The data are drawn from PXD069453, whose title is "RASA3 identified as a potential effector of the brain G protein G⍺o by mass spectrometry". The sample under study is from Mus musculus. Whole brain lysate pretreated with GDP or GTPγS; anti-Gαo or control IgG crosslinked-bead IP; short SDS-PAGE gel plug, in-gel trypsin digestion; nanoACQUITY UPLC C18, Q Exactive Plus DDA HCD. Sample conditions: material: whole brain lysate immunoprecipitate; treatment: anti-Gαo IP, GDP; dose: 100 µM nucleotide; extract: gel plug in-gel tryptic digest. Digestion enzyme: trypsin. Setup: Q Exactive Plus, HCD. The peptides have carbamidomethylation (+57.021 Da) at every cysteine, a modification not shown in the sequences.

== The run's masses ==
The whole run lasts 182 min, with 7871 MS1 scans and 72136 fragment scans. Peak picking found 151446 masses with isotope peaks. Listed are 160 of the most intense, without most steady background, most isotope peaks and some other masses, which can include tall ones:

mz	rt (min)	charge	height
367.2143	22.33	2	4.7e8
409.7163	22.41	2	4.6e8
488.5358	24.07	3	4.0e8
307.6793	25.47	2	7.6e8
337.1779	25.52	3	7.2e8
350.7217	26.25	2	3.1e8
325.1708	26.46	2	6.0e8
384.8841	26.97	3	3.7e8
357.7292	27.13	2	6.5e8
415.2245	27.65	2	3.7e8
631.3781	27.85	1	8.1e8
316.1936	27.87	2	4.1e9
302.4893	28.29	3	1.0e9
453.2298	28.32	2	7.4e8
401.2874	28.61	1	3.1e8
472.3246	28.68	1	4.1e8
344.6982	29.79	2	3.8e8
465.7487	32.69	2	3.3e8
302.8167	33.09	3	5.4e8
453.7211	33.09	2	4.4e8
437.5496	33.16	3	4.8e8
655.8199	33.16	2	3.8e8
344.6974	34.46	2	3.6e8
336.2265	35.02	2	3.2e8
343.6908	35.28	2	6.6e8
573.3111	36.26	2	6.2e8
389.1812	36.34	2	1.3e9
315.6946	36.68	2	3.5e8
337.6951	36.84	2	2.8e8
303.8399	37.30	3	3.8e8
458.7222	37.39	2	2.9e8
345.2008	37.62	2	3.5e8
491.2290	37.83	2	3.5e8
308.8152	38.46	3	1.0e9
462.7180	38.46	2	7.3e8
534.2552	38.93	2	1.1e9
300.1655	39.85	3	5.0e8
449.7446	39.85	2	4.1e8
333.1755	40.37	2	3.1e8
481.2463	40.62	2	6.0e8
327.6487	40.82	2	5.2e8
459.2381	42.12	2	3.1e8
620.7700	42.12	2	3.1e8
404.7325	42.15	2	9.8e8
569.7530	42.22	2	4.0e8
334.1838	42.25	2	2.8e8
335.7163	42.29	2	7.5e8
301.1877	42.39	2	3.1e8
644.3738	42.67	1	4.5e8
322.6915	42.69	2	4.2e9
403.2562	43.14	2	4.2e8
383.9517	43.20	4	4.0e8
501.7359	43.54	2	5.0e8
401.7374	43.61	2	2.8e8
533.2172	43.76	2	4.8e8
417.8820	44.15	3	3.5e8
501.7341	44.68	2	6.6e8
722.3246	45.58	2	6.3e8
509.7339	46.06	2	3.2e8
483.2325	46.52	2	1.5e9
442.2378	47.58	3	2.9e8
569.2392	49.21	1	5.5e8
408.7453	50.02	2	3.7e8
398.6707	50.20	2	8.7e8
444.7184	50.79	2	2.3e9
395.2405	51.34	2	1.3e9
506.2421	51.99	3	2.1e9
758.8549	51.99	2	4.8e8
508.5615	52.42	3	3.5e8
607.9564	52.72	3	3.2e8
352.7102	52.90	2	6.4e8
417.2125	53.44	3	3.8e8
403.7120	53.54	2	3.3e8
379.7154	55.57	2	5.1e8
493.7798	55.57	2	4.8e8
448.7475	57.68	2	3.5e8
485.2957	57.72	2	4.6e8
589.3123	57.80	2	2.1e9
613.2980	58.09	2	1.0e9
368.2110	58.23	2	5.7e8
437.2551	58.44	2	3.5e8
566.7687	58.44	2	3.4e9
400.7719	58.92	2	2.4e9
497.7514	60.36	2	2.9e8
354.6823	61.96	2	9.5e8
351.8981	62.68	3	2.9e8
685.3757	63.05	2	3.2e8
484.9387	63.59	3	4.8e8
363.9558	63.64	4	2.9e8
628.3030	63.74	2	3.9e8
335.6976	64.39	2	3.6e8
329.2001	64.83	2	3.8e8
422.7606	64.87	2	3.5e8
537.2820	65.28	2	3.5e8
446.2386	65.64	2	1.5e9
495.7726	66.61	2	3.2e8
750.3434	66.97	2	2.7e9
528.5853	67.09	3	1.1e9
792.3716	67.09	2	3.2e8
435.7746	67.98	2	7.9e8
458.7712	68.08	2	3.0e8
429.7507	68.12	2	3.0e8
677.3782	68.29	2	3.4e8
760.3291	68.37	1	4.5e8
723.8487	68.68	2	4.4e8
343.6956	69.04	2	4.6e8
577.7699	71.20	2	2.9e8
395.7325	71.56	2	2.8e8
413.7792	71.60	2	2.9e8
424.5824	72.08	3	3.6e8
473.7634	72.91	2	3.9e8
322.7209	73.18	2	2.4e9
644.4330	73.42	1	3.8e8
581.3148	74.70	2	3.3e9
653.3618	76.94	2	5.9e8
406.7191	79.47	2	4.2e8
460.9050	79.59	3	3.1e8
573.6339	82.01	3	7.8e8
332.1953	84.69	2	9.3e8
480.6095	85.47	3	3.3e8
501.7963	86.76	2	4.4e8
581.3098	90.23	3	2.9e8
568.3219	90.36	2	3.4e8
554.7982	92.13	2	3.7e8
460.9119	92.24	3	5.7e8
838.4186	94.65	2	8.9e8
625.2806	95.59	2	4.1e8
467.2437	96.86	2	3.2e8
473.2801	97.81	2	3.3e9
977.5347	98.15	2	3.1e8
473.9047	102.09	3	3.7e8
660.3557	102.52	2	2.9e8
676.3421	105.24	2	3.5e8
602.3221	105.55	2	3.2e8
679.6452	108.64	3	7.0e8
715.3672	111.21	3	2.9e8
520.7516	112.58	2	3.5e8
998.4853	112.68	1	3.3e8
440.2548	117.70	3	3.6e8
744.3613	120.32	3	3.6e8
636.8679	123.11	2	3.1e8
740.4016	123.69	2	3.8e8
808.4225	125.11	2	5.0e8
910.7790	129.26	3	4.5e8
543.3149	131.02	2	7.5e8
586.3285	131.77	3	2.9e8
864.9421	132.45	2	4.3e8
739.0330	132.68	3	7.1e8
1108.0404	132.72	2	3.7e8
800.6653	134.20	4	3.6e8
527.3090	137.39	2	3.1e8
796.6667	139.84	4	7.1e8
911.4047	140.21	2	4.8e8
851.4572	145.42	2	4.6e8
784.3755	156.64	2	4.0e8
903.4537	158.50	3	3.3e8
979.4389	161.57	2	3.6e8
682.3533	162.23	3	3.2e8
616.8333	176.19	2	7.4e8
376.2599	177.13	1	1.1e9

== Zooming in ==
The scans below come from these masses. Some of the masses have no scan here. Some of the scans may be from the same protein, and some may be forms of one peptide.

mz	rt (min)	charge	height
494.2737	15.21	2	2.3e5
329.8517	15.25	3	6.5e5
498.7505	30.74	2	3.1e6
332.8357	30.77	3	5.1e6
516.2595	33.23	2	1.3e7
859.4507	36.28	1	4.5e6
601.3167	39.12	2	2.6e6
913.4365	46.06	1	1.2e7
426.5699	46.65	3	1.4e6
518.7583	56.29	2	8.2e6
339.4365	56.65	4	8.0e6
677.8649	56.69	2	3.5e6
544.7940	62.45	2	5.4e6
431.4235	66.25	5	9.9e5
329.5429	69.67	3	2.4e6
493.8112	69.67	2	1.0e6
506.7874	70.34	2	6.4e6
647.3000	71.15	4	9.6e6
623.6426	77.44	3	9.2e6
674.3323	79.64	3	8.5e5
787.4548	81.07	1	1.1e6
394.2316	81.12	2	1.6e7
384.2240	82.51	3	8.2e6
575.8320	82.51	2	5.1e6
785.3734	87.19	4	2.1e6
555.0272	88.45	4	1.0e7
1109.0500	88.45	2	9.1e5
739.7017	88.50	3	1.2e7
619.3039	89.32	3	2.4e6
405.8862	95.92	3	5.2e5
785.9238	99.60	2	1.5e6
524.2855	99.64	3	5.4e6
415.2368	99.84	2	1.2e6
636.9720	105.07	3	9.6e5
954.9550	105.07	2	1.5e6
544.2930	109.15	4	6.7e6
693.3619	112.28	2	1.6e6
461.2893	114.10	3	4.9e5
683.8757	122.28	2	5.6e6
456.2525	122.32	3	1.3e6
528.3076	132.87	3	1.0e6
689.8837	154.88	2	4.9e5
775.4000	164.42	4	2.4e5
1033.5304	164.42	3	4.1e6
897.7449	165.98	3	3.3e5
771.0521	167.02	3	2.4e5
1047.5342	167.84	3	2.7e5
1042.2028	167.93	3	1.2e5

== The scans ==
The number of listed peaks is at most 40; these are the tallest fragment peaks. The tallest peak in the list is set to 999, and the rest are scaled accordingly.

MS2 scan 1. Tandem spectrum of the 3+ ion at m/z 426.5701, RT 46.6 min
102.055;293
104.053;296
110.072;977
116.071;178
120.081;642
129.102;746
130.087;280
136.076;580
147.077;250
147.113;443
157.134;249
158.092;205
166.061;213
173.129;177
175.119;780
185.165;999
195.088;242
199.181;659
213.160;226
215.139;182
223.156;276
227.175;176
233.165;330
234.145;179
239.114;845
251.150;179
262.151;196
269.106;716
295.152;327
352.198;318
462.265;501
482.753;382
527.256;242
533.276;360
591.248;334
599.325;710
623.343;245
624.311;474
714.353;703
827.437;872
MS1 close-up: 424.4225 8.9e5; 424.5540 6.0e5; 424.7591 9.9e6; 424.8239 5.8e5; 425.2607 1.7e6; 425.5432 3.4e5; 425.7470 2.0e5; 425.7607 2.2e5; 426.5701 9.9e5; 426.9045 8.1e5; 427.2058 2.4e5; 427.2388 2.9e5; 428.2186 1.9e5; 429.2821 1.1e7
Best match: VLTHIDHSLSR
Reliability: almost certain, 99%
Alternatives: none close
Protein: Methionine--tRNA ligase, cytoplasmic (Mars1, Q68FL6)
Peak labels: 110.072 (imm H) | 158.092 (y1-NH3+) | 175.119 (y1+) | 185.165 (a2+) | 213.160 (b2+) | 215.139 (internal LT) | 223.156 (internal HI-CO) | 239.114 (internal TH) | 251.150 (internal HI) | 262.151 (y2+) | 352.198 (internal LTH) | 462.265 (y4+) | 482.753 (y8++) | 533.276 (y9++) | 599.325 (y5+) | 714.353 (y6+) | 827.437 (y7+)

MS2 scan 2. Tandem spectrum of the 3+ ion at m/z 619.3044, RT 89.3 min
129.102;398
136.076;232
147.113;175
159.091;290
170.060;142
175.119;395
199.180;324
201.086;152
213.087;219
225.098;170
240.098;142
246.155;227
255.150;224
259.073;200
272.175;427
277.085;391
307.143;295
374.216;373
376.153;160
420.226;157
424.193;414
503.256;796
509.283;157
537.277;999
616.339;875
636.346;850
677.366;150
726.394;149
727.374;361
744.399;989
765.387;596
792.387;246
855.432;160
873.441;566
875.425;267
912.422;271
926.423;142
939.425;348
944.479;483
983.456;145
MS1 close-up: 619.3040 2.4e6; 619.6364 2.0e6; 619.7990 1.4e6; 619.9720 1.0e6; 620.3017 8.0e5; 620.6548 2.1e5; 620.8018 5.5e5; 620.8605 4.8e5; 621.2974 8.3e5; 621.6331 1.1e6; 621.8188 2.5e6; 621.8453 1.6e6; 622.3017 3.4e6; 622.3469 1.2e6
Best match: HSQALVEM[+15.9949]AEQLEQAR
Reliability: almost certain, 99%
Alternatives: none close
Protein: Myosin-14 (Myh14, Q6URW6)
Peak labels: 175.119 (y1+) | 201.086 (internal AE) | 225.098 (b2+) | 246.155 (y2+) | 259.073 (internal EM[+15.9949]-H2O) | 277.085 (internal EM[+15.9949]) | 374.216 (y3+) | 376.153 (internal VEM[+15.9949]) | 424.193 (b4+) | 503.256 (y4+) | 509.283 (a5+) | 537.277 (b5+) | 616.339 (y5+) | 636.346 (b6+) | 726.394 (y6-H2O+) | 727.374 (y6-NH3+) | 744.399 (y6+) | 765.387 (b7+) | 855.432 (y7-H2O+) | 873.441 (y7+) | 912.422 (b8+) | 944.479 (y8+) | 983.456 (b9+)

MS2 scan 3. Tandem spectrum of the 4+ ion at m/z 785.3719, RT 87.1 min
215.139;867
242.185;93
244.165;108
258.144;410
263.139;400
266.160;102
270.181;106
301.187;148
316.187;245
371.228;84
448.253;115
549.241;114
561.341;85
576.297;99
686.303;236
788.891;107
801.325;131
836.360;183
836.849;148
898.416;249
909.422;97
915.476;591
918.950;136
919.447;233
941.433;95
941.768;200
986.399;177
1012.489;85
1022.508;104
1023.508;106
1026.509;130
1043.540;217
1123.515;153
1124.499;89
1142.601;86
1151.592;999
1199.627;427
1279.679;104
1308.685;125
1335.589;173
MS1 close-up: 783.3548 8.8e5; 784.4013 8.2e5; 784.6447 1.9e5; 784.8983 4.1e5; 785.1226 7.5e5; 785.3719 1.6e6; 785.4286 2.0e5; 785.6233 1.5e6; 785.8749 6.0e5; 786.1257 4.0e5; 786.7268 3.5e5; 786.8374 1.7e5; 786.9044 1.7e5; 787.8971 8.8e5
Best match: TLTPGGHAEHDGQPYCHKPCYGILFGPK with an M+1 precursor
Reliability: more likely than not, 80%
Alternatives: TLTPGGHAEHDGQ[+0.9840]PYCHKPCYGILFGPK - less likely, 5%
The extra dalton could be deamidation or an isotope peak.
Protein: Cysteine-rich protein 2 (Crip2, Q9DCT8)
Peak labels, taking the likeliest candidate: 215.139 (b2+) | 244.165 (y2+) | 301.187 (y3+) | 316.187 (b3+) | 448.253 (y4+) | 549.241 (internal PGGHAE) | 561.341 (y5+) | 576.297 (y10++) | 686.303 (internal PYCHK) | 788.891 (y13++) | 918.950 (y15++) | 919.447 (y15++ 13C) | 941.433 (y25+++) | 941.768 (y25+++ 13C) | 1151.592 (y10+) | 1279.679 (y11+)

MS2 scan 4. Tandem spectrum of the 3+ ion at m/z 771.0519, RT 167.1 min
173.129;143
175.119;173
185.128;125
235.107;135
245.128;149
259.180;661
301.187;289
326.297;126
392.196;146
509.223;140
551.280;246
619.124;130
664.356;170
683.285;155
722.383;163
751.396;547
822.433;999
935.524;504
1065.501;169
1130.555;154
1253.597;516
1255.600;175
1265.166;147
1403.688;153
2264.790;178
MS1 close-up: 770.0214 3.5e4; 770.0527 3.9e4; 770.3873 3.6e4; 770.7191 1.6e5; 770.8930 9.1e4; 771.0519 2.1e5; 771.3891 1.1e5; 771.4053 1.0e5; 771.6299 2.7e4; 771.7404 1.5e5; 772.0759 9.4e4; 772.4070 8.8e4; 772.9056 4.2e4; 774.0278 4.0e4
Best match: IASFFGNNVDYFIASLSYGPK with an M+1 precursor
Reliability: highly likely, 85%
Alternatives: none close
Protein: Protein phosphatase 1 regulatory subunit 21 (Ppp1r21, Q3TDD9)
Peak labels: 185.128 (b2+) | 235.107 (internal SF) | 301.187 (y3+) | 551.280 (y5+) | 751.396 (y7+) | 822.433 (y8+) | 935.524 (y9+) | 1065.501 (b10+)

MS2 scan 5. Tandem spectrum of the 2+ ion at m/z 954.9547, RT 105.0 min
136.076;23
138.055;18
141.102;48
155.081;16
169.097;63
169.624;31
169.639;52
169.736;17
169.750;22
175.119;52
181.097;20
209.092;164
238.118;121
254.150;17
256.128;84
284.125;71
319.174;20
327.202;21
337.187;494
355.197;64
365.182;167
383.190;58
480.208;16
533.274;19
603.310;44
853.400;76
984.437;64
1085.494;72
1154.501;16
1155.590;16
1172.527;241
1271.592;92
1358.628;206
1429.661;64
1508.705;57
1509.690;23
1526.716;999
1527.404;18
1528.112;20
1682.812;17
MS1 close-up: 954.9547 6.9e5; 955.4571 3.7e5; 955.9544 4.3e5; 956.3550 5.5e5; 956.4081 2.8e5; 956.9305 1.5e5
Best match: EPGVPASVSTMSYGELER
Reliability: almost certain, 99%
Alternatives: none close
Protein: Myosin-14 (Myh14, Q6URW6)
Peak labels: 136.076 (imm Y) | 141.102 (internal PA-CO) | 155.081 (internal PG) | 169.097 (internal PA) | 175.119 (y1+) | 209.092 (b2-H2O+) | 254.150 (internal PGV) | 256.128 (a3+) | 284.125 (b3+) | 355.197 (a4+) | 365.182 (b4-H2O+) | 383.190 (b4+) | 533.274 (b6-H2O+) | 603.310 (y5+) | 853.400 (y7+) | 984.437 (y8+) | 1085.494 (y9+) | 1172.527 (y10+) | 1271.592 (y11+) | 1358.628 (y12+) | 1429.661 (y13+) | 1508.705 (y14-H2O+) | 1509.690 (y14-NH3+) | 1526.716 (y14+) | 1682.812 (y16+)

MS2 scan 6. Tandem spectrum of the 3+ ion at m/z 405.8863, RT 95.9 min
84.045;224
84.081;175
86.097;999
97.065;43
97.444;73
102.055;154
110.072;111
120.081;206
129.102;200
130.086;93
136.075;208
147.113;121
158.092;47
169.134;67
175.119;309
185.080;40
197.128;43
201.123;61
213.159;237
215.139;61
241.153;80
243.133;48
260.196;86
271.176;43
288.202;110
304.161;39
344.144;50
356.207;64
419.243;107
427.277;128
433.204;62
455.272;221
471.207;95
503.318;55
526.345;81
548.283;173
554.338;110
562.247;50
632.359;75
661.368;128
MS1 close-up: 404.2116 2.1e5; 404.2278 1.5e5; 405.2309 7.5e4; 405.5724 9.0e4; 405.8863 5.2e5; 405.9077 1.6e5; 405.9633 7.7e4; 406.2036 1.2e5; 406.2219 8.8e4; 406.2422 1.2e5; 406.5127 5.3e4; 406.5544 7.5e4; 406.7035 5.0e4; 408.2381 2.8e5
Best match: AGVLAQLEEER with an M+1 precursor
Reliability: more likely than not, 70%
Alternatives: none close
Protein: Myosin-14 (Myh14, Q6URW6), if the peptide is right
Peak labels: 84.045 (imm E-H2O) | 86.097 (imm L/I) | 102.055 (imm E) | 158.092 (y1-NH3+) | 175.119 (y1+) | 304.161 (y2+) | 433.204 (y3+) | 562.247 (y4+)

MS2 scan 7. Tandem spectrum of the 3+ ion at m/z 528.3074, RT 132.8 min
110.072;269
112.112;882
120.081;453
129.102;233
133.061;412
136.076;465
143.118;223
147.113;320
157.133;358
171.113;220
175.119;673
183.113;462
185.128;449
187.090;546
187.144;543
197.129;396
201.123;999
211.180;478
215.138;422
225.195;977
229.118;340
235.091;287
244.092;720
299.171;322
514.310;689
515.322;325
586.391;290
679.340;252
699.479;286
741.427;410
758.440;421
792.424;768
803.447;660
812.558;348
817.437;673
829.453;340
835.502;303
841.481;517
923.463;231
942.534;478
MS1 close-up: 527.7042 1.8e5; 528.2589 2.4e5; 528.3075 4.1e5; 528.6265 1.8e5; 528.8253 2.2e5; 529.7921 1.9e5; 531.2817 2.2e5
Best match: IAVAGAQHYLSAILR
Reliability: about even, 50%
Alternatives: none close
Protein: Phosphofurin acidic cluster sorting protein 2 (Pacs2, Q3V3Q7), if the peptide is right
Peak labels: 110.072 (imm H) | 136.076 (imm Y) | 157.133 (a2+) | 175.119 (y1+) | 185.128 (b2+) | 835.502 (y7+)

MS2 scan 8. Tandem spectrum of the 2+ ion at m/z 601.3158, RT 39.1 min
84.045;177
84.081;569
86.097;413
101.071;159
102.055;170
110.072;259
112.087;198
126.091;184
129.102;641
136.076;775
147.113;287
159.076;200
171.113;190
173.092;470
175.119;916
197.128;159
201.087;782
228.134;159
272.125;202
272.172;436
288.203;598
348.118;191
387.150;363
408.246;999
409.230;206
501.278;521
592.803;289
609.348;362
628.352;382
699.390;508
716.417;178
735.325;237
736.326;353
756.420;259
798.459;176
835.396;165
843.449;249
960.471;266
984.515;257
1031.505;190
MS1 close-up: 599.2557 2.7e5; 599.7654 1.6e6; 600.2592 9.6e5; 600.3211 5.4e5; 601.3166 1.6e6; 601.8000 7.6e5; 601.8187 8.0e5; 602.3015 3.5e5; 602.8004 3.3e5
Best match: none found

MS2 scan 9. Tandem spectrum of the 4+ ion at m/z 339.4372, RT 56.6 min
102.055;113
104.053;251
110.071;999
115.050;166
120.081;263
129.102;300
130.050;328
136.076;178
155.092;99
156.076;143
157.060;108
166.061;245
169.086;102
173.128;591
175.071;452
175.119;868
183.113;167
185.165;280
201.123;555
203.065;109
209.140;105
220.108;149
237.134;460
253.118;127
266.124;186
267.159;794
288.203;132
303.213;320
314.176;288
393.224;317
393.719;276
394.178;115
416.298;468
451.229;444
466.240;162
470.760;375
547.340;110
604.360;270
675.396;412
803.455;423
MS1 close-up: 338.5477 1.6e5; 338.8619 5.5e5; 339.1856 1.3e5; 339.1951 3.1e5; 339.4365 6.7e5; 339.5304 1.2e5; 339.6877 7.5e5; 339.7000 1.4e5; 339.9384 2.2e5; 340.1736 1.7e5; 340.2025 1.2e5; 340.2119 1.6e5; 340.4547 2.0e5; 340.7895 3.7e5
Best match: DSIVHQAGMLKR
Reliability: almost certain, 99%
Alternatives: none close
Protein: Actin-related protein 2/3 complex subunit 2 (Arpc2, Q9CVB6)
Peak labels: 104.053 (imm M) | 110.071 (imm H) | 173.128 (internal SI-CO) | 175.071 (a2+) | 175.119 (y1+) | 183.113 (internal SI-H2O) | 201.123 (internal SI) | 203.065 (b2+) | 209.140 (internal VH-CO) | 237.134 (internal VH) | 266.124 (internal HQ) | 303.213 (y2+) | 314.176 (y8+++) | 393.719 (y7-NH3++) | 416.298 (y3+) | 470.760 (y8++) | 547.340 (y4+) | 604.360 (y5+) | 675.396 (y6+) | 803.455 (y7+)

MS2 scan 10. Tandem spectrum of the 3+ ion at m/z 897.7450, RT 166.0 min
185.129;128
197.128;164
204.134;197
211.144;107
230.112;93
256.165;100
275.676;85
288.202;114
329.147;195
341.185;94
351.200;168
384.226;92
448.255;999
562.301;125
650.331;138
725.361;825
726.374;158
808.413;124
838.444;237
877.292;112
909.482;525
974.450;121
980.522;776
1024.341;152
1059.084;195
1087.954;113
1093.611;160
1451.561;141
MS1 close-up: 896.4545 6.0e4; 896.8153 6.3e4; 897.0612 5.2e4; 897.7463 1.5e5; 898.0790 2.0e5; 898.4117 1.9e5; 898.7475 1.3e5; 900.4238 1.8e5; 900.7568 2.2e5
Best match: VN[+0.9840]NVFDHFSDCDFLAALYNPFGK
Reliability: about even, 60%
Alternatives: VNN[+0.9840]VFDHFSDCDFLAALYNPFGK - about even, 40%
Localization is not certain.
Protein: Tumor necrosis factor alpha-induced protein 8 (Tnfaip8, Q921Z5)
Peak labels, taking the likeliest candidate: 185.129 (internal LA) | 204.134 (y2+) | 256.165 (internal LAA) | 329.147 (b3+) | 351.200 (y3+) | 448.255 (y4+) | 562.301 (y5+) | 725.361 (y6+) | 838.444 (y7+) | 909.482 (y8+) | 974.450 (b8+) | 980.522 (y9+) | 1093.611 (y10+) | 1451.561 (b12+)

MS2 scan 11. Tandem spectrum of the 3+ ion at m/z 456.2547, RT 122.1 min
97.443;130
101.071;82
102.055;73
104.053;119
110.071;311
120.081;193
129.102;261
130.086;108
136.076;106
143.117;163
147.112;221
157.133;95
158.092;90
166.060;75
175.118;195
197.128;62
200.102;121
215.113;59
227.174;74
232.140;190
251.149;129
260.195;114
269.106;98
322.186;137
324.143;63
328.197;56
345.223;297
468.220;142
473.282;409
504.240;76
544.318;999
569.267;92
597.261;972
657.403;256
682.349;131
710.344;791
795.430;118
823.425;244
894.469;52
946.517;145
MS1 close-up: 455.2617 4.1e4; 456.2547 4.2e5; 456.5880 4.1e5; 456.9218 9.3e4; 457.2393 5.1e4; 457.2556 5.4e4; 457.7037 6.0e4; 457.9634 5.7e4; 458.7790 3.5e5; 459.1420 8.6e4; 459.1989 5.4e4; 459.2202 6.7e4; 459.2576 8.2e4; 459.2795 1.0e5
Best match: [-17.0265]-QRAEELLAQLGR
Reliability: almost certain, 99%
Alternatives: none close
Protein: Myosin-14 (Myh14, Q6URW6)
Peak labels: 101.071 (imm Q) | 102.055 (imm E) | 158.092 (y1-NH3+) | 175.118 (y1+) | 200.102 (internal AQ) | 215.113 (y2-NH3+) | 227.174 (internal LL) | 232.140 (y2+) | 328.197 (y3-NH3+) | 345.223 (y3+) | 468.220 (b4+) | 473.282 (y4+) | 544.318 (y5+) | 569.267 (a5+) | 597.261 (b5+) | 657.403 (y6+) | 682.349 (a6+) | 710.344 (b6+) | 795.430 (a7+) | 823.425 (b7+) | 894.469 (b8+)

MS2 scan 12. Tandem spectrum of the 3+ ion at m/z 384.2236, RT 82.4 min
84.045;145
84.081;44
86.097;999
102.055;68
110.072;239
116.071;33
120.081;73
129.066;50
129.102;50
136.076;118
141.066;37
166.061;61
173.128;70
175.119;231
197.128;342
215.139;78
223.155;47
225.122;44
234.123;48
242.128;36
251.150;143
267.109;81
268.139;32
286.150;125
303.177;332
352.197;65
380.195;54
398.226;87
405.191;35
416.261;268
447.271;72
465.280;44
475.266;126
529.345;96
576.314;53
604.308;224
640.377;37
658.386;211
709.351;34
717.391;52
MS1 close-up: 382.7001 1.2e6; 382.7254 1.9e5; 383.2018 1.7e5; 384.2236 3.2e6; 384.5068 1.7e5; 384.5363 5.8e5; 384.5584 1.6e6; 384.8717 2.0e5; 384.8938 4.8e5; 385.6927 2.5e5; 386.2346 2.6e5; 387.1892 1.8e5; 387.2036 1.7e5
Best match: ELLHEIIQR
Reliability: almost certain, 99%
Alternatives: none close
Protein: Tumor necrosis factor alpha-induced protein 8 (Tnfaip8, Q921Z5)
Peak labels: 84.045 (imm E-H2O) | 86.097 (imm L/I) | 102.055 (a1+) | 110.072 (imm H) | 175.119 (y1+) | 215.139 (a2+) | 223.155 (internal LH-CO) | 225.122 (b2-H2O+) | 251.150 (internal LH) | 267.109 (internal HE) | 286.150 (y2-NH3+) | 303.177 (y2+) | 380.195 (internal LHE) | 398.226 (y6++) | 416.261 (y3+) | 475.266 (b4-H2O+) | 529.345 (y4+) | 604.308 (b5-H2O+) | 640.377 (y5-H2O+) | 658.386 (y5+) | 717.391 (b6-H2O+)

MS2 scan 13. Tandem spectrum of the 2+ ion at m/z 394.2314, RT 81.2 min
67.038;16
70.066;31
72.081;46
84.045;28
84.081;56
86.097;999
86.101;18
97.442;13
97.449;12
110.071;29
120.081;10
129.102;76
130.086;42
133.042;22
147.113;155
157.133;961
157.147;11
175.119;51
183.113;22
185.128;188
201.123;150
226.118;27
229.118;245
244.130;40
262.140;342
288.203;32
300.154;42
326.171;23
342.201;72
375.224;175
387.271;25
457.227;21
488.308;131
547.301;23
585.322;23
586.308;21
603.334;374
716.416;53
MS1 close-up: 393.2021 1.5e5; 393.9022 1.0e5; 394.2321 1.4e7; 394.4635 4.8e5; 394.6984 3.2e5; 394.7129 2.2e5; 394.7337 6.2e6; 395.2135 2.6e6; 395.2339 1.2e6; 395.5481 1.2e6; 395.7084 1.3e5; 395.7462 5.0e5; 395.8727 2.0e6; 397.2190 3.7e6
Best match: ALDLLDK
Reliability: almost certain, 98%
Alternatives: none close
Protein: Mitogen-activated protein kinase 1 (Mapk1, P63085) (or a close relative)
Peak labels: 84.081 (imm K-NH3) | 86.097 (imm L/I) | 129.102 (y1-H2O+) | 130.086 (y1-NH3+) | 147.113 (y1+) | 157.133 (a2+) | 185.128 (b2+) | 201.123 (internal LD-CO) | 229.118 (internal LD) | 244.130 (y2-H2O+) | 262.140 (y2+) | 300.154 (b3+) | 342.201 (internal LDL) | 375.224 (y3+) | 457.227 (internal DLLD) | 488.308 (y4+) | 585.322 (y5-H2O+) | 586.308 (y5-NH3+) | 603.334 (y5+) | 716.416 (y6+)

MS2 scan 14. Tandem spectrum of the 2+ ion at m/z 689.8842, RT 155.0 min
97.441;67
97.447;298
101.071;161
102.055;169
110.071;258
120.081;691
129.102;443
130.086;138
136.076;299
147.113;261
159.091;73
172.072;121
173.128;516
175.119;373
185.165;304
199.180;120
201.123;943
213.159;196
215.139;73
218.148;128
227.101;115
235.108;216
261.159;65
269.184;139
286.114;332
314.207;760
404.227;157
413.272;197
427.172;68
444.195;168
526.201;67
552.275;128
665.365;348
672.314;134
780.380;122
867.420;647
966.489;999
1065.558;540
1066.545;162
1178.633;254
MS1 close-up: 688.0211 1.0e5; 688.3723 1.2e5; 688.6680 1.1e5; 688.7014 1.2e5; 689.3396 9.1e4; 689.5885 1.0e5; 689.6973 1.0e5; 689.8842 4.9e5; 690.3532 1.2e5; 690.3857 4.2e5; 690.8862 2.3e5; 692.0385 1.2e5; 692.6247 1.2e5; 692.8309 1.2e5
Best match: SLLVVSDLFTER
Reliability: almost certain, 99%
Alternatives: none close
Protein: Huntingtin (Htt, P42859)
Peak labels: 102.055 (imm E) | 120.081 (imm F) | 173.128 (a2+) | 175.119 (y1+) | 185.165 (internal LV-CO) | 201.123 (b2+) | 213.159 (internal LV) | 261.159 (internal LF) | 314.207 (b3+) | 413.272 (b4+) | 552.275 (y4+) | 665.365 (y5+) | 780.380 (y6+) | 867.420 (y7+) | 966.489 (y8+) | 1065.558 (y9+) | 1178.633 (y10+)

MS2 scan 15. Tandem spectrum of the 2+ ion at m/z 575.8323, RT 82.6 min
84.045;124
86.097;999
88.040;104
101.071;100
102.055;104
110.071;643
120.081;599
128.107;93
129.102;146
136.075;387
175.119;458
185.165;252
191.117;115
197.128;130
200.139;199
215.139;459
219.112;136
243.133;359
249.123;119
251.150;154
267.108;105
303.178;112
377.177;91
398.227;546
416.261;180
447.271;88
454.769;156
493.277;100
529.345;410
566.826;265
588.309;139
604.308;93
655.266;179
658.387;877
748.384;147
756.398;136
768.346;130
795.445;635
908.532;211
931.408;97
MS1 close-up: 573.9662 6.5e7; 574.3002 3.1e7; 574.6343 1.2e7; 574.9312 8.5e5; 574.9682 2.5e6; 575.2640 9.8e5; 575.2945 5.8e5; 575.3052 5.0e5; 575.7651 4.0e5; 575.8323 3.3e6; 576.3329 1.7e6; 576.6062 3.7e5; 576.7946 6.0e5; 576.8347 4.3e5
The same neutral mass as scan 12, in a different charge state and at about the same time. Recurring here: that scan's y1+, y2+, y3+, y4+, y5+ and y6++.
Best match: ELLHEIIQR
Reliability: almost certain, 99%
Alternatives: none close
Protein: Tumor necrosis factor alpha-induced protein 8 (Tnfaip8, Q921Z5)
Peak labels: 84.045 (imm E-H2O) | 86.097 (imm L/I) | 101.071 (imm Q) | 102.055 (a1+) | 110.071 (imm H) | 175.119 (y1+) | 215.139 (a2+) | 243.133 (b2+) | 251.150 (internal LH) | 267.108 (internal HE) | 303.178 (y2+) | 398.227 (y6++) | 416.261 (y3+) | 454.769 (y7++) | 493.277 (b4+) | 529.345 (y4+) | 566.826 (prec-H2O++) | 604.308 (b5-H2O+) | 658.387 (y5+) | 795.445 (y6+) | 908.532 (y7+)

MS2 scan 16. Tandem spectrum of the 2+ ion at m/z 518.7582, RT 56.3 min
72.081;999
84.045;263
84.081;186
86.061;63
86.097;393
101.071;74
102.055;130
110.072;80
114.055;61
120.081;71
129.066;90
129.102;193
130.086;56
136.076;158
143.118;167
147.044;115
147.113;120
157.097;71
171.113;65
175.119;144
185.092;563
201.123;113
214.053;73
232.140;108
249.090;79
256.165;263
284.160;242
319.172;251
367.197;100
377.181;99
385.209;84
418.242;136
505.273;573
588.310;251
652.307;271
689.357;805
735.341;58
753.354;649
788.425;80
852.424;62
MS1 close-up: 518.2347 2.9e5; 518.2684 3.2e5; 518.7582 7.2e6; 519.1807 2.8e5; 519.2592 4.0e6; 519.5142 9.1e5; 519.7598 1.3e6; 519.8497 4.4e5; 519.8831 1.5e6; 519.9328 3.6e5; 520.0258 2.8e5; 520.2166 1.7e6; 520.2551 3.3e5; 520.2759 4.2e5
Best match: [+42.0106]-AAVTM[+15.9949]SVSGR
Reliability: almost certain, 99%
Alternatives: none close
Protein: Myosin-14 (Myh14, Q6URW6)
Peak labels: 72.081 (imm V) | 86.061 (a1+) | 114.055 (b1+) | 143.118 (internal AV-CO) | 157.097 (a2+) | 171.113 (internal AV) | 175.119 (y1+) | 185.092 (b2+) | 201.123 (internal VT) | 232.140 (y2+) | 249.090 (internal TM[+15.9949]) | 256.165 (a3+) | 284.160 (b3+) | 319.172 (y3+) | 367.197 (b4-H2O+) | 377.181 (y7++) | 385.209 (b4+) | 418.242 (y4+) | 505.273 (y5+) | 588.310 (y6-CH4SO+) | 652.307 (y6+) | 689.357 (y7-CH4SO+) | 735.341 (y7-H2O+) | 753.354 (y7+) | 788.425 (y8-CH4SO+) | 852.424 (y8+)

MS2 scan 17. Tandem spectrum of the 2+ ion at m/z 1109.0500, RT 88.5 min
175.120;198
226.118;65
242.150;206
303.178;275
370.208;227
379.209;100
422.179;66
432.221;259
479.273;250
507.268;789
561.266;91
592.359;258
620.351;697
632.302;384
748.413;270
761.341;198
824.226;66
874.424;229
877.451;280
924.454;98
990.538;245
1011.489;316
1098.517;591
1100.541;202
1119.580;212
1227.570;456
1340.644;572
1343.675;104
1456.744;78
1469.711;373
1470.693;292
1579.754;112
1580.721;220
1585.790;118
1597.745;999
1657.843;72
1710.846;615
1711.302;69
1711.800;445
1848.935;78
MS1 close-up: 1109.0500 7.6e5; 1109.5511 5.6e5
Best match: LQQHIQELESHLEAEEGAR
Reliability: almost certain, 99%
Alternatives: none close
Protein: Myosin-14 (Myh14, Q6URW6)
Peak labels: 175.120 (y1+) | 242.150 (b2+) | 303.178 (y3+) | 370.208 (b3+) | 379.209 (internal QHI) | 432.221 (y4+) | 479.273 (a4+) | 507.268 (b4+) | 561.266 (y5+) | 592.359 (a5+) | 620.351 (b5+) | 632.302 (y6+) | 748.413 (b6+) | 761.341 (y7+) | 874.424 (y8+) | 877.451 (b7+) | 924.454 (y16++) | 990.538 (b8+) | 1011.489 (y9+) | 1098.517 (y10+) | 1100.541 (prec-NH3++) | 1119.580 (b9+) | 1227.570 (y11+) | 1340.644 (y12+) | 1343.675 (b11+) | 1456.744 (b12+) | 1579.754 (y14-H2O+) | 1580.721 (y14-NH3+) | 1585.790 (b13+) | 1597.745 (y14+) | 1710.846 (y15+)

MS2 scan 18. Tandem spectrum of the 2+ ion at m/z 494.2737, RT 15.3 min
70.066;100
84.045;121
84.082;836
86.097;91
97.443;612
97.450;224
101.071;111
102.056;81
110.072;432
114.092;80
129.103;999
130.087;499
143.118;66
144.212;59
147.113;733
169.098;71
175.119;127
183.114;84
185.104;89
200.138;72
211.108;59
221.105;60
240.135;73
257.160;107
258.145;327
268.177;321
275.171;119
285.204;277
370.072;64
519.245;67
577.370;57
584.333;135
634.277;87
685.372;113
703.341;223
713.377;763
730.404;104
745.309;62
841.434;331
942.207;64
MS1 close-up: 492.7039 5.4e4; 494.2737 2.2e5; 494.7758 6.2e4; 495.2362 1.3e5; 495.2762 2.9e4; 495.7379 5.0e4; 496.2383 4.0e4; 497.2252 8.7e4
Best match: KRPAMEQK
Reliability: almost certain, 98%
Alternatives: none close
Protein: TBC1 domain family, member 19 (Tbc1d19, Q8VDV7)
Peak labels: 70.066 (imm P) | 84.045 (imm E-H2O) | 84.082 (imm K-NH3) | 101.071 (imm Q) | 102.056 (imm E) | 129.103 (y1-H2O+) | 130.087 (y1-NH3+) | 147.113 (y1+) | 169.098 (internal PA) | 257.160 (y2-H2O+) | 258.145 (y2-NH3+) | 268.177 (b2-NH3+) | 275.171 (y2+) | 285.204 (b2+) | 584.333 (b5+) | 703.341 (y6+) | 713.377 (b6+) | 841.434 (b7+)

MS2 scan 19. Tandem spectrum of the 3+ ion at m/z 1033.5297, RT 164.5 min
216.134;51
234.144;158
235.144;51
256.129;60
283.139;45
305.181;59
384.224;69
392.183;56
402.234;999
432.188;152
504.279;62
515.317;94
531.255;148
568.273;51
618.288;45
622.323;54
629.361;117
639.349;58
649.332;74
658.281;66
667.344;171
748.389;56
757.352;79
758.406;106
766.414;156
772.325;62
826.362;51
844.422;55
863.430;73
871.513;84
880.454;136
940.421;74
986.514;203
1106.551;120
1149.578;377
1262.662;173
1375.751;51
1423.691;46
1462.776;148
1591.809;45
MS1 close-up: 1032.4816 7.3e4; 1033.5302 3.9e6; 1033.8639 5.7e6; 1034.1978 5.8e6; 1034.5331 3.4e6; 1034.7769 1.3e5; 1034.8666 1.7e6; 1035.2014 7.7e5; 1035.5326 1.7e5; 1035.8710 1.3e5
Best match: VYGSFLVNPEPGYNVSLLYDLENLPASK
Reliability: almost certain, 99%
Alternatives: none close
Protein: Actin-related protein 2/3 complex subunit 2 (Arpc2, Q9CVB6)
Peak labels: 216.134 (y2-H2O+) | 234.144 (y2+) | 235.144 (a2+) | 256.129 (internal PAS) | 305.181 (y3+) | 384.224 (y4-H2O+) | 392.183 (internal LYD) | 402.234 (y4+) | 432.188 (internal PGYN) | 515.317 (y5+) | 531.255 (internal PGYNV) | 618.288 (internal PGYNVS) | 629.361 (y6+) | 639.349 (a6+) | 649.332 (b6-H2O+) | 658.281 (internal PEPGYN) | 667.344 (b6+) | 758.406 (y7+) | 766.414 (b7+) | 863.430 (b8-NH3+) | 880.454 (b8+) | 986.514 (y9+) | 1106.551 (b10+) | 1149.578 (y10+) | 1262.662 (y11+) | 1375.751 (y12+) | 1423.691 (b13+) | 1462.776 (y13+)

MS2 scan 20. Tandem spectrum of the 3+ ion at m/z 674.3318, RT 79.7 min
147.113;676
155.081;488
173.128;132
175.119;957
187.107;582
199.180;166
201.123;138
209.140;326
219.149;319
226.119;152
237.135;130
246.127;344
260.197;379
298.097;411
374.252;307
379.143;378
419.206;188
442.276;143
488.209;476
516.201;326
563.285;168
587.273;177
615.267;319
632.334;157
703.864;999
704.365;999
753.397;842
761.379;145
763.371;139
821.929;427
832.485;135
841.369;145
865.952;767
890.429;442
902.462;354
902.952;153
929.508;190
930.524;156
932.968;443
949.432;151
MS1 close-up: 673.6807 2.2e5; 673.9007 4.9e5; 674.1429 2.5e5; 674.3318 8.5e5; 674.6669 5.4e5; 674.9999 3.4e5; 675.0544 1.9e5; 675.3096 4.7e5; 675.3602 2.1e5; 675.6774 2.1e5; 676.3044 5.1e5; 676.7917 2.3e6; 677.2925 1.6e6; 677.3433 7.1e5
Best match: FACHVFVSQESMRPVAR
Reliability: highly likely, 90%
Alternatives: none close
Protein: C-Jun-amino-terminal kinase-interacting protein 2 (Mapk8ip2, Q9ERE9)
Peak labels: 175.119 (y1+) | 379.143 (b3+) | 442.276 (y4+) | 488.209 (a4+) | 516.201 (b4+) | 587.273 (a5+) | 615.267 (b5+) | 703.864 (y12++) | 704.365 (y12++ 13C) | 753.397 (y13++) | 821.929 (y14++)

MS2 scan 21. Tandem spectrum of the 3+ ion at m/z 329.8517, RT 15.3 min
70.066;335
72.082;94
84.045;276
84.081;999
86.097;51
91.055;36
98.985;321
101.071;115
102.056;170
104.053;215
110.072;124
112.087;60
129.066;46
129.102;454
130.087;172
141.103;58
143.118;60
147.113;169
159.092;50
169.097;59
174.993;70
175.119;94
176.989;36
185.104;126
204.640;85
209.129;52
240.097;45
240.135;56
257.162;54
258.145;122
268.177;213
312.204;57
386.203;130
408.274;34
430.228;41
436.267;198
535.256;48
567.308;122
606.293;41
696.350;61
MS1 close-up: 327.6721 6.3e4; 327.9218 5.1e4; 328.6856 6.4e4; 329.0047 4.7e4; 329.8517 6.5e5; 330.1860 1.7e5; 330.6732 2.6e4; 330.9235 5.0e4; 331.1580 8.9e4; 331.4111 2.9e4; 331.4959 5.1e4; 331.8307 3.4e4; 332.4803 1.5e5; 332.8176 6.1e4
Best match: KRPAMEQK
Reliability: almost certain, 99%
Alternatives: none close
Protein: TBC1 domain family, member 19 (Tbc1d19, Q8VDV7)
Peak labels: 70.066 (imm P) | 84.045 (imm E-H2O) | 84.081 (imm K-NH3) | 101.071 (imm Q) | 102.056 (imm E) | 104.053 (imm M) | 112.087 (imm R-NH3) | 129.102 (y1-H2O+) | 130.087 (y1-NH3+) | 147.113 (y1+) | 257.162 (y2-H2O+) | 258.145 (y2-NH3+) | 268.177 (b2-NH3+) | 386.203 (y3-H2O+) | 430.228 (y7++) | 436.267 (b4-NH3+) | 535.256 (y4+) | 567.308 (b5-NH3+) | 606.293 (y5+) | 696.350 (b6-NH3+)

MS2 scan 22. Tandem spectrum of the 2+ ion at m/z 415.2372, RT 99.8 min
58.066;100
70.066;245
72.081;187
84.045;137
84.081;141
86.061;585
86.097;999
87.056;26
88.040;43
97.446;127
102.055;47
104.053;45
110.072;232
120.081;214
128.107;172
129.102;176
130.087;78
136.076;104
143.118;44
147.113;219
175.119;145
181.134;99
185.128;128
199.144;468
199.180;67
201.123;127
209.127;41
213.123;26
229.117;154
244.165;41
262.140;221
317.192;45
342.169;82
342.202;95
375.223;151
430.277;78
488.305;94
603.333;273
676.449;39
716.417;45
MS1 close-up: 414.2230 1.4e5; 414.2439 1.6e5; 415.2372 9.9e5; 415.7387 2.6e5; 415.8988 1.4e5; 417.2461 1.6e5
Relative to scan 13, this peptide measures about 42.01 Da heavier. Recurring here: scan 13's y1+, y2+, y3+, y4+, y5+ and y6+. Moved by the same mass: that scan's b3+ to 342.169.
Best match: [+42.0106]-ALDLLDK
Reliability: highly likely, 90%
Alternatives: none close
Protein: Mitogen-activated protein kinase 1 (Mapk1, P63085) (or a close relative)
Peak labels: 84.081 (imm K-NH3) | 86.061 (a1+) | 86.097 (imm L/I) | 88.040 (imm D) | 129.102 (y1-H2O+) | 130.087 (y1-NH3+) | 147.113 (y1+) | 199.144 (a2+) | 201.123 (internal LD-CO) | 209.127 (b2-H2O+) | 229.117 (internal LD) | 262.140 (y2+) | 342.169 (b3+) | 342.202 (internal LDL) | 375.223 (y3+) | 488.305 (y4+) | 603.333 (y5+) | 716.417 (y6+)

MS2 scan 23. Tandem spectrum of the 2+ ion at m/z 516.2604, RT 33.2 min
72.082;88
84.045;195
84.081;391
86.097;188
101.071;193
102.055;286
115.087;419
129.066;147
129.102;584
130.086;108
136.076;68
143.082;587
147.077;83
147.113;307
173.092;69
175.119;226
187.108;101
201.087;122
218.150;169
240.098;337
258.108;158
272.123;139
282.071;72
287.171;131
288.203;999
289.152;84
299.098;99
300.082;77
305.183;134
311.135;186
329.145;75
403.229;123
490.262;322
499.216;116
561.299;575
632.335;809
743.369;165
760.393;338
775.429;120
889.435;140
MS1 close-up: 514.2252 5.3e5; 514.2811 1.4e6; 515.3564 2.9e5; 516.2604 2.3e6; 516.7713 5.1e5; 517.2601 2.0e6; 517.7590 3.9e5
Best match: AAEQAASDLR
Reliability: almost certain, 99%
Alternatives: none close
Protein: Myosin-14 (Myh14, Q6URW6)
Peak labels: 84.045 (imm E-H2O) | 86.097 (imm L/I) | 101.071 (imm Q) | 102.055 (imm E) | 115.087 (a2+) | 143.082 (b2+) | 173.092 (internal AE-CO) | 175.119 (y1+) | 201.087 (internal AE) | 240.098 (internal EQ-H2O) | 258.108 (internal EQ) | 272.123 (b3+) | 288.203 (y2+) | 311.135 (internal AEQ-H2O) | 329.145 (internal AEQ) | 403.229 (y3+) | 490.262 (y4+) | 561.299 (y5+) | 632.335 (y6+) | 743.369 (y7-NH3+) | 760.393 (y7+) | 889.435 (y8+)

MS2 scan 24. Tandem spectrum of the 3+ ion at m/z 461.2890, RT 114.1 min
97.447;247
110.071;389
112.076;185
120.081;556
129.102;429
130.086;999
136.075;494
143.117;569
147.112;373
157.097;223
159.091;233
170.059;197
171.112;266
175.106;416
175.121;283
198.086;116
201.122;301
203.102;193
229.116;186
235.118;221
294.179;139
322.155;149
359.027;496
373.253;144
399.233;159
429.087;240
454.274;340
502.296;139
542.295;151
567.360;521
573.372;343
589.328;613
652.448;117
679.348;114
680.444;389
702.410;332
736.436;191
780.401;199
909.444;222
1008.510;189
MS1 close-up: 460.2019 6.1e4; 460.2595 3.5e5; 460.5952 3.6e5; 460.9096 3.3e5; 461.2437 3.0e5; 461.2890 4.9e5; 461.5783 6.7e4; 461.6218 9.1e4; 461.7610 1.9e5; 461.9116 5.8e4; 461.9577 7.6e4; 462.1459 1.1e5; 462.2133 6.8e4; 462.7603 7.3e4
Best match: RTPVILISEVVR
Reliability: almost certain, 99%
Alternatives: none close
Protein: Huntingtin (Htt, P42859)
Peak labels: 175.121 (y1+) | 373.253 (y3+) | 454.274 (b4+) | 502.296 (y4+) | 567.360 (b5+) | 589.328 (y5+) | 652.448 (a6+) | 680.444 (b6+) | 702.410 (y6+)

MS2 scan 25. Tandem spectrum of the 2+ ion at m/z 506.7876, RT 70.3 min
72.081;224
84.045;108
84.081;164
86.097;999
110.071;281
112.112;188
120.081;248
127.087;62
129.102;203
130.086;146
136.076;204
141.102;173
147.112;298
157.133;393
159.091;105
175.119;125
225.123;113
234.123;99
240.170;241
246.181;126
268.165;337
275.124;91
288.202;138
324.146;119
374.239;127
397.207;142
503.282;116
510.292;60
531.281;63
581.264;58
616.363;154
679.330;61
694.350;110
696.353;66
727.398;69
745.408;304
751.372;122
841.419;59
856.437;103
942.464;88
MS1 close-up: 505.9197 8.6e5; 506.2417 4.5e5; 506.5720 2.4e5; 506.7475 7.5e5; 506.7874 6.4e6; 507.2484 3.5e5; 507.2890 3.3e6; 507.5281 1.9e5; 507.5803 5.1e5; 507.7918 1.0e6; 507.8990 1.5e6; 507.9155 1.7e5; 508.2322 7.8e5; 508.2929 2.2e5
Best match: unidentified

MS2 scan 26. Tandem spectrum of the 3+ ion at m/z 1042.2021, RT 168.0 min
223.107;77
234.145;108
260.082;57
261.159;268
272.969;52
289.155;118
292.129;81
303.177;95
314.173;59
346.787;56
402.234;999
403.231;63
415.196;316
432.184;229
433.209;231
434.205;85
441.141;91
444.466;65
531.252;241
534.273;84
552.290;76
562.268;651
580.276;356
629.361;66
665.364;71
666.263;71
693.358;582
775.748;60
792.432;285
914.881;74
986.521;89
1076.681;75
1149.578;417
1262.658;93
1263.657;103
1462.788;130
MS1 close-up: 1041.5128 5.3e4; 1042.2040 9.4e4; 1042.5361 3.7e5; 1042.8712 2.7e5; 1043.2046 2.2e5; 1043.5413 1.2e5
Best match: [+26.0157]-VYGSFLVNPEPGYNVSLLYDLENLPASK
Reliability: about even, 40%
Alternatives: none close
Protein: Actin-related protein 2/3 complex subunit 2 (Arpc2, Q9CVB6), if the peptide is right
Peak labels: 234.145 (y2+) | 261.159 (a2+) | 289.155 (b2+) | 292.129 (internal GSF) | 402.234 (y4+) | 415.196 (b4-H2O+) | 433.209 (b4+) | 434.205 (internal GYNV) | 531.252 (internal PGYNV) | 562.268 (b5-H2O+) | 580.276 (b5+) | 629.361 (y6+) | 665.364 (a6+) | 693.358 (b6+) | 792.432 (b7+) | 986.521 (y9+) | 1149.578 (y10+) | 1262.658 (y11+) | 1263.657 (y11+ 13C) | 1462.788 (y13+)

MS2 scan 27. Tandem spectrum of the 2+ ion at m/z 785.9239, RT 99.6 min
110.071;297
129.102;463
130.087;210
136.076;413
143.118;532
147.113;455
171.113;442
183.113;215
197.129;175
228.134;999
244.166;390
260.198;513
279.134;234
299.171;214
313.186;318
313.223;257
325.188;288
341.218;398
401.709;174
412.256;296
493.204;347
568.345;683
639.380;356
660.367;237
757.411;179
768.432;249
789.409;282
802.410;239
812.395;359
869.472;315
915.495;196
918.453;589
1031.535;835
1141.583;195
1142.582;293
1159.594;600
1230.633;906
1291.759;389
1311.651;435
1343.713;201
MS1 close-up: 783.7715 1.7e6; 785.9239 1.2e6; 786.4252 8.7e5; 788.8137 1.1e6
Best match: AGVLAQLEEERDLK
Reliability: almost certain, 99%
Alternatives: none close
Protein: Myosin-14 (Myh14, Q6URW6)
Peak labels: 129.102 (y1-H2O+) | 130.087 (y1-NH3+) | 147.113 (y1+) | 228.134 (b3+) | 260.198 (y2+) | 313.186 (internal LAQ) | 313.223 (a4+) | 341.218 (b4+) | 412.256 (b5+) | 660.367 (y5+) | 789.409 (y6+) | 918.453 (y7+) | 1031.535 (y8+) | 1141.583 (y9-H2O+) | 1159.594 (y9+) | 1230.633 (y10+) | 1311.651 (b12+) | 1343.713 (y11+)

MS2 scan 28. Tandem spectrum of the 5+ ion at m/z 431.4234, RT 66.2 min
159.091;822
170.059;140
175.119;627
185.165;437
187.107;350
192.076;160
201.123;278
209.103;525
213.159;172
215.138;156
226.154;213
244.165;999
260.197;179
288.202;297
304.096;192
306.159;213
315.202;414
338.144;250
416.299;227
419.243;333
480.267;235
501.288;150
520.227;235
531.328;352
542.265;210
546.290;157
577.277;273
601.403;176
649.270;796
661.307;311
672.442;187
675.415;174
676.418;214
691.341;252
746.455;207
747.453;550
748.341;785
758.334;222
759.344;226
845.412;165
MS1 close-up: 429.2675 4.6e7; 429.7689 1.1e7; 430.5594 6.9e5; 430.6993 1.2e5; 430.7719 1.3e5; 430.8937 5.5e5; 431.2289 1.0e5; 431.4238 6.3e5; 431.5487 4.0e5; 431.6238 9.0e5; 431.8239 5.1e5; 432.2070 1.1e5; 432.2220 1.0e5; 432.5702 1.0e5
Best match: AHELKEHNGHITGIDWAPK
Reliability: highly likely, 90%
Alternatives: none close
Protein: Actin-related protein 2/3 complex subunit 1A (Arpc1a, Q9R0Q6)
Peak labels: 159.091 (imm W) | 209.103 (b2+) | 226.154 (y2-H2O+) | 244.165 (y2+) | 315.202 (y3+) | 338.144 (b3+) | 577.277 (b10++) | 691.341 (b6-NH3+)

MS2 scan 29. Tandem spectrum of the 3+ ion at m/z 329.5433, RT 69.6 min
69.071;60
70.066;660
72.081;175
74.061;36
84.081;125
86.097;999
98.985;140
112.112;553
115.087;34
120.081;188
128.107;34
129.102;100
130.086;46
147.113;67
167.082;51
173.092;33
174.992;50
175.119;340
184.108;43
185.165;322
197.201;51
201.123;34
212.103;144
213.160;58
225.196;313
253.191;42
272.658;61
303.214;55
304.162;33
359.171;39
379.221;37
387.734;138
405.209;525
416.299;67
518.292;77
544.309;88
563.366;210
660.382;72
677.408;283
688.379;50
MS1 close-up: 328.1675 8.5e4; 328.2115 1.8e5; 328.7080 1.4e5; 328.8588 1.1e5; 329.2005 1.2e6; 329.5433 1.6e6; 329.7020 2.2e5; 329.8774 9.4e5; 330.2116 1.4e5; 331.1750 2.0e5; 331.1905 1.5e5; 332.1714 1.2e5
Best match: IVPNFIKR
Reliability: almost certain, 99%
Alternatives: none close
Protein: LanC-like protein 2 (Lancl2, Q9JJK2)
Peak labels: 70.066 (imm P) | 72.081 (imm V) | 84.081 (imm K-NH3) | 86.097 (imm L/I) | 120.081 (imm F) | 175.119 (y1+) | 184.108 (internal PN-CO) | 185.165 (a2+) | 212.103 (internal PN) | 213.160 (b2+) | 303.214 (y2+) | 359.171 (internal PNF) | 379.221 (y6-NH3++) | 387.734 (y6++) | 416.299 (y3+) | 563.366 (y4+) | 660.382 (y5-NH3+) | 677.408 (y5+)

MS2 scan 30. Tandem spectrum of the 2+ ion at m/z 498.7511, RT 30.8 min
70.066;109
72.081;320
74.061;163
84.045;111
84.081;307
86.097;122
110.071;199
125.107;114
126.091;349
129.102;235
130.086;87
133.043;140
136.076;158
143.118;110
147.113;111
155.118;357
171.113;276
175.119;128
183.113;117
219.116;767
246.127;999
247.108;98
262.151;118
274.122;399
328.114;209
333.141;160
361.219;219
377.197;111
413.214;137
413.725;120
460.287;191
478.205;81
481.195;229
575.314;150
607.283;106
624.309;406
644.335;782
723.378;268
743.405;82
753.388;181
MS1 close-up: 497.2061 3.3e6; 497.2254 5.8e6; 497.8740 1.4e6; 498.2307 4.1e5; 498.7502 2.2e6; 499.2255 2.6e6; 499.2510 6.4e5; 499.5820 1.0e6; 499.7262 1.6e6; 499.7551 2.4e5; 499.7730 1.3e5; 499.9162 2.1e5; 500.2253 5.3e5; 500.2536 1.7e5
Best match: CIVPNHEK
Reliability: almost certain, 99%
Alternatives: none close
Protein: Myosin-14 (Myh14, Q6URW6)
Peak labels: 70.066 (imm P) | 72.081 (imm V) | 84.045 (imm E-H2O) | 84.081 (imm K-NH3) | 86.097 (imm L/I) | 110.071 (imm H) | 129.102 (y1-H2O+) | 130.086 (y1-NH3+) | 133.043 (a1+) | 147.113 (y1+) | 246.127 (a2+) | 274.122 (b2+) | 413.214 (y3+) | 478.205 (internal PNHE) | 607.283 (y5-NH3+) | 624.309 (y5+) | 723.378 (y6+)

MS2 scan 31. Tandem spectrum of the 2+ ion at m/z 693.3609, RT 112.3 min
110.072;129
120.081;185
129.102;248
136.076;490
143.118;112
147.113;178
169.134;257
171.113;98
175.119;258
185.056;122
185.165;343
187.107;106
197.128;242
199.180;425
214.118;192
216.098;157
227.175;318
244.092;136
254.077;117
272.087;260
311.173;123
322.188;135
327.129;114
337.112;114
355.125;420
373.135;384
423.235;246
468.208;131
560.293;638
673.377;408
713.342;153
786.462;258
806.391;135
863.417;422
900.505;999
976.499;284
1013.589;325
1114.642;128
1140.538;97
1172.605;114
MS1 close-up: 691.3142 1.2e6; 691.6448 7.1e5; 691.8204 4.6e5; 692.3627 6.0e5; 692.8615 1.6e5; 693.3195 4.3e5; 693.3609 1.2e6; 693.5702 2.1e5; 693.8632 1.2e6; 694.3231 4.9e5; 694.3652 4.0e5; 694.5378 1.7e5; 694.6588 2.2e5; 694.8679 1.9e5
Best match: [+42.0106]-DNTINLIHTFR
Reliability: highly likely, 85%
Alternatives: none close
Protein: Actin-related protein 2/3 complex subunit 2 (Arpc2, Q9CVB6)
Peak labels: 110.072 (imm H) | 120.081 (imm F) | 175.119 (y1+) | 199.180 (internal LI-CO) | 216.098 (internal NT) | 227.175 (internal LI) | 244.092 (a2+) | 254.077 (b2-H2O+) | 272.087 (b2+) | 322.188 (y2+) | 355.125 (b3-H2O+) | 373.135 (b3+) | 423.235 (y3+) | 468.208 (b4-H2O+) | 560.293 (y4+) | 673.377 (y5+) | 713.342 (b6+) | 786.462 (y6+) | 900.505 (y7+) | 1013.589 (y8+) | 1114.642 (y9+)

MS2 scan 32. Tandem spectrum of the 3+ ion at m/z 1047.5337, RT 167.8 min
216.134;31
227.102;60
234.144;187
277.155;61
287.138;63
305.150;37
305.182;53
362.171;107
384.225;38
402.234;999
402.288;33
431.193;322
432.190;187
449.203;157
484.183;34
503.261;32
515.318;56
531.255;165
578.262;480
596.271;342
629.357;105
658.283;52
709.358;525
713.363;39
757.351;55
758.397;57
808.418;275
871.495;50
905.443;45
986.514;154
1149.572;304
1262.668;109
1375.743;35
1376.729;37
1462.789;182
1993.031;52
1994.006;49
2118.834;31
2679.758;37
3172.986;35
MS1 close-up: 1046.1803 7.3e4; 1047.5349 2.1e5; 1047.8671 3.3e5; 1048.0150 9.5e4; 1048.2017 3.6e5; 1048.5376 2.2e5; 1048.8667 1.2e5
Relative to scan 19, this peptide measures about 42.01 Da heavier. Shared peaks include scan 19's y5+, y6+, y7+, y9+, y10+, y11+, y12+ and y13+. Shifted by that mass: scan 19's b6+ to 709.358, b7+ to 808.418.
Best match: [+42.0106]-VYGSFLVNPEPGYNVSLLYDLENLPASK
Reliability: highly likely, 90%
Alternatives: none close
Protein: Actin-related protein 2/3 complex subunit 2 (Arpc2, Q9CVB6)
Peak labels: 216.134 (y2-H2O+) | 227.102 (internal PE) | 234.144 (y2+) | 277.155 (a2+) | 287.138 (b2-H2O+) | 305.150 (b2+) | 305.182 (y3+) | 362.171 (b3+) | 384.225 (y4-H2O+) | 402.234 (y4+) | 431.193 (b4-H2O+) | 432.190 (internal PGYN) | 449.203 (b4+) | 515.318 (y5+) | 531.255 (internal PGYNV) | 578.262 (b5-H2O+) | 596.271 (b5+) | 629.357 (y6+) | 658.283 (internal PEPGYN) | 709.358 (b6+) | 758.397 (y7+) | 808.418 (b7+) | 871.495 (y8+) | 905.443 (b8-NH3+) | 986.514 (y9+) | 1149.572 (y10+) | 1262.668 (y11+) | 1375.743 (y12+) | 1462.789 (y13+) | 1993.031 (y18+)

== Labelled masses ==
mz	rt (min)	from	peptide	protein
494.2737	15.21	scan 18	KRPAMEQK	Tbc1d19
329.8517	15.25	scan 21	KRPAMEQK	Tbc1d19
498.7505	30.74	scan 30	CIVPNHEK	Myh14
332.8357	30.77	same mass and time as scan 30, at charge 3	CIVPNHEK	Myh14
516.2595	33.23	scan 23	AAEQAASDLR	Myh14
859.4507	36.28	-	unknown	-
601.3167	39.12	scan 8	unknown	-
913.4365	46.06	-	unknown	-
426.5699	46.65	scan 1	VLTHIDHSLSR	Mars1
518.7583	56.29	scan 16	[+42.0106]-AAVTM[+15.9949]SVSGR	Myh14
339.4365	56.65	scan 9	DSIVHQAGMLKR	Arpc2
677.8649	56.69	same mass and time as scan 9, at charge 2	DSIVHQAGMLKR	Arpc2
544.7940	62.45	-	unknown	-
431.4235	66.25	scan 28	AHELKEHNGHITGIDWAPK	Arpc1a
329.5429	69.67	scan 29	IVPNFIKR	Lancl2
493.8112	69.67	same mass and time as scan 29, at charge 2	IVPNFIKR	Lancl2
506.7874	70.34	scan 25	unknown	-
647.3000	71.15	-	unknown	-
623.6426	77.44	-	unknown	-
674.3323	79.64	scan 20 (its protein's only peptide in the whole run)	FACHVFVSQESMRPVAR	Mapk8ip2 (rests on one peptide)
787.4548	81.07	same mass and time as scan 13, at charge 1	ALDLLDK	Mapk1 (or a close relative)
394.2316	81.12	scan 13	ALDLLDK	Mapk1 (or a close relative)
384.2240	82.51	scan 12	ELLHEIIQR	Tnfaip8
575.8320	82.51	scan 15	ELLHEIIQR	Tnfaip8
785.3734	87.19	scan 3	TLTPGGHAEHDGQPYCHKPCYGILFGPK with an M+1 precursor (uncertain)	Crip2
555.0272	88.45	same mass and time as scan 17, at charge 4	LQQHIQELESHLEAEEGAR	Myh14
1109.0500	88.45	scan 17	LQQHIQELESHLEAEEGAR	Myh14
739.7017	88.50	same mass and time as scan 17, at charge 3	LQQHIQELESHLEAEEGAR	Myh14
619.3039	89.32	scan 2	HSQALVEM[+15.9949]AEQLEQAR	Myh14
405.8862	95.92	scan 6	AGVLAQLEEER with an M+1 precursor (uncertain)	Myh14, if the peptide is right
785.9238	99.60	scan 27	AGVLAQLEEERDLK	Myh14
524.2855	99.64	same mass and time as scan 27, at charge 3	AGVLAQLEEERDLK	Myh14
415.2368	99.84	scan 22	[+42.0106]-ALDLLDK	Mapk1 (or a close relative)
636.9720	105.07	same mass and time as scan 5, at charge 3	EPGVPASVSTMSYGELER	Myh14
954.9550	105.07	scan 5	EPGVPASVSTMSYGELER	Myh14
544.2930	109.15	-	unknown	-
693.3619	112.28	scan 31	[+42.0106]-DNTINLIHTFR	Arpc2
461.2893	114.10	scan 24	RTPVILISEVVR	Htt
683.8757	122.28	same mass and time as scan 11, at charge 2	[-17.0265]-QRAEELLAQLGR	Myh14
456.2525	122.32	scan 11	[-17.0265]-QRAEELLAQLGR	Myh14
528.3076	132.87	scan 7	IAVAGAQHYLSAILR (uncertain)	Pacs2, if the peptide is right
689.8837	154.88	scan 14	SLLVVSDLFTER	Htt
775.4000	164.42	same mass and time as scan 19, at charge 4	VYGSFLVNPEPGYNVSLLYDLENLPASK	Arpc2
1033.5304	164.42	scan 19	VYGSFLVNPEPGYNVSLLYDLENLPASK	Arpc2
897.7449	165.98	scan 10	VN[+0.9840]NVFDHFSDCDFLAALYNPFGK (site uncertain)	Tnfaip8
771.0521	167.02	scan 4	IASFFGNNVDYFIASLSYGPK with an M+1 precursor	Ppp1r21
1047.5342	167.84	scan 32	[+42.0106]-VYGSFLVNPEPGYNVSLLYDLENLPASK	Arpc2
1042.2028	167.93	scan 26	[+26.0157]-VYGSFLVNPEPGYNVSLLYDLENLPASK (only a guess)	Arpc2, if the peptide is right

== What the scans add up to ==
- Scans 2, 5, 11, 16, 17, 23, 27 and 30: 8 peptides of Myosin-14 (Myh14, Q6URW6). These scans cover residues 2-11, 223-240, 699-706, 793-806, 969-987, 1097-1108, 1222-1237 and 1557-1566 of its 2000 residues. Scan 6 may belong here too.
- Scans 9, 19, 31 and 32: 3 peptides of Actin-related protein 2/3 complex subunit 2 (Arpc2, Q9CVB6). These scans cover residues 79-118 and 238-248 of its 300 residues. Scan 26 may belong here too.
- Scans 10, 12 and 15: 2 peptides of Tumor necrosis factor alpha-induced protein 8 (Tnfaip8, Q921Z5). These scans cover residues 137-145 and 155-177 of its 198 residues.
- Scans 14 and 24: 2 peptides of Huntingtin (Htt, P42859). These scans cover residues 2668-2691 of its 3119 residues.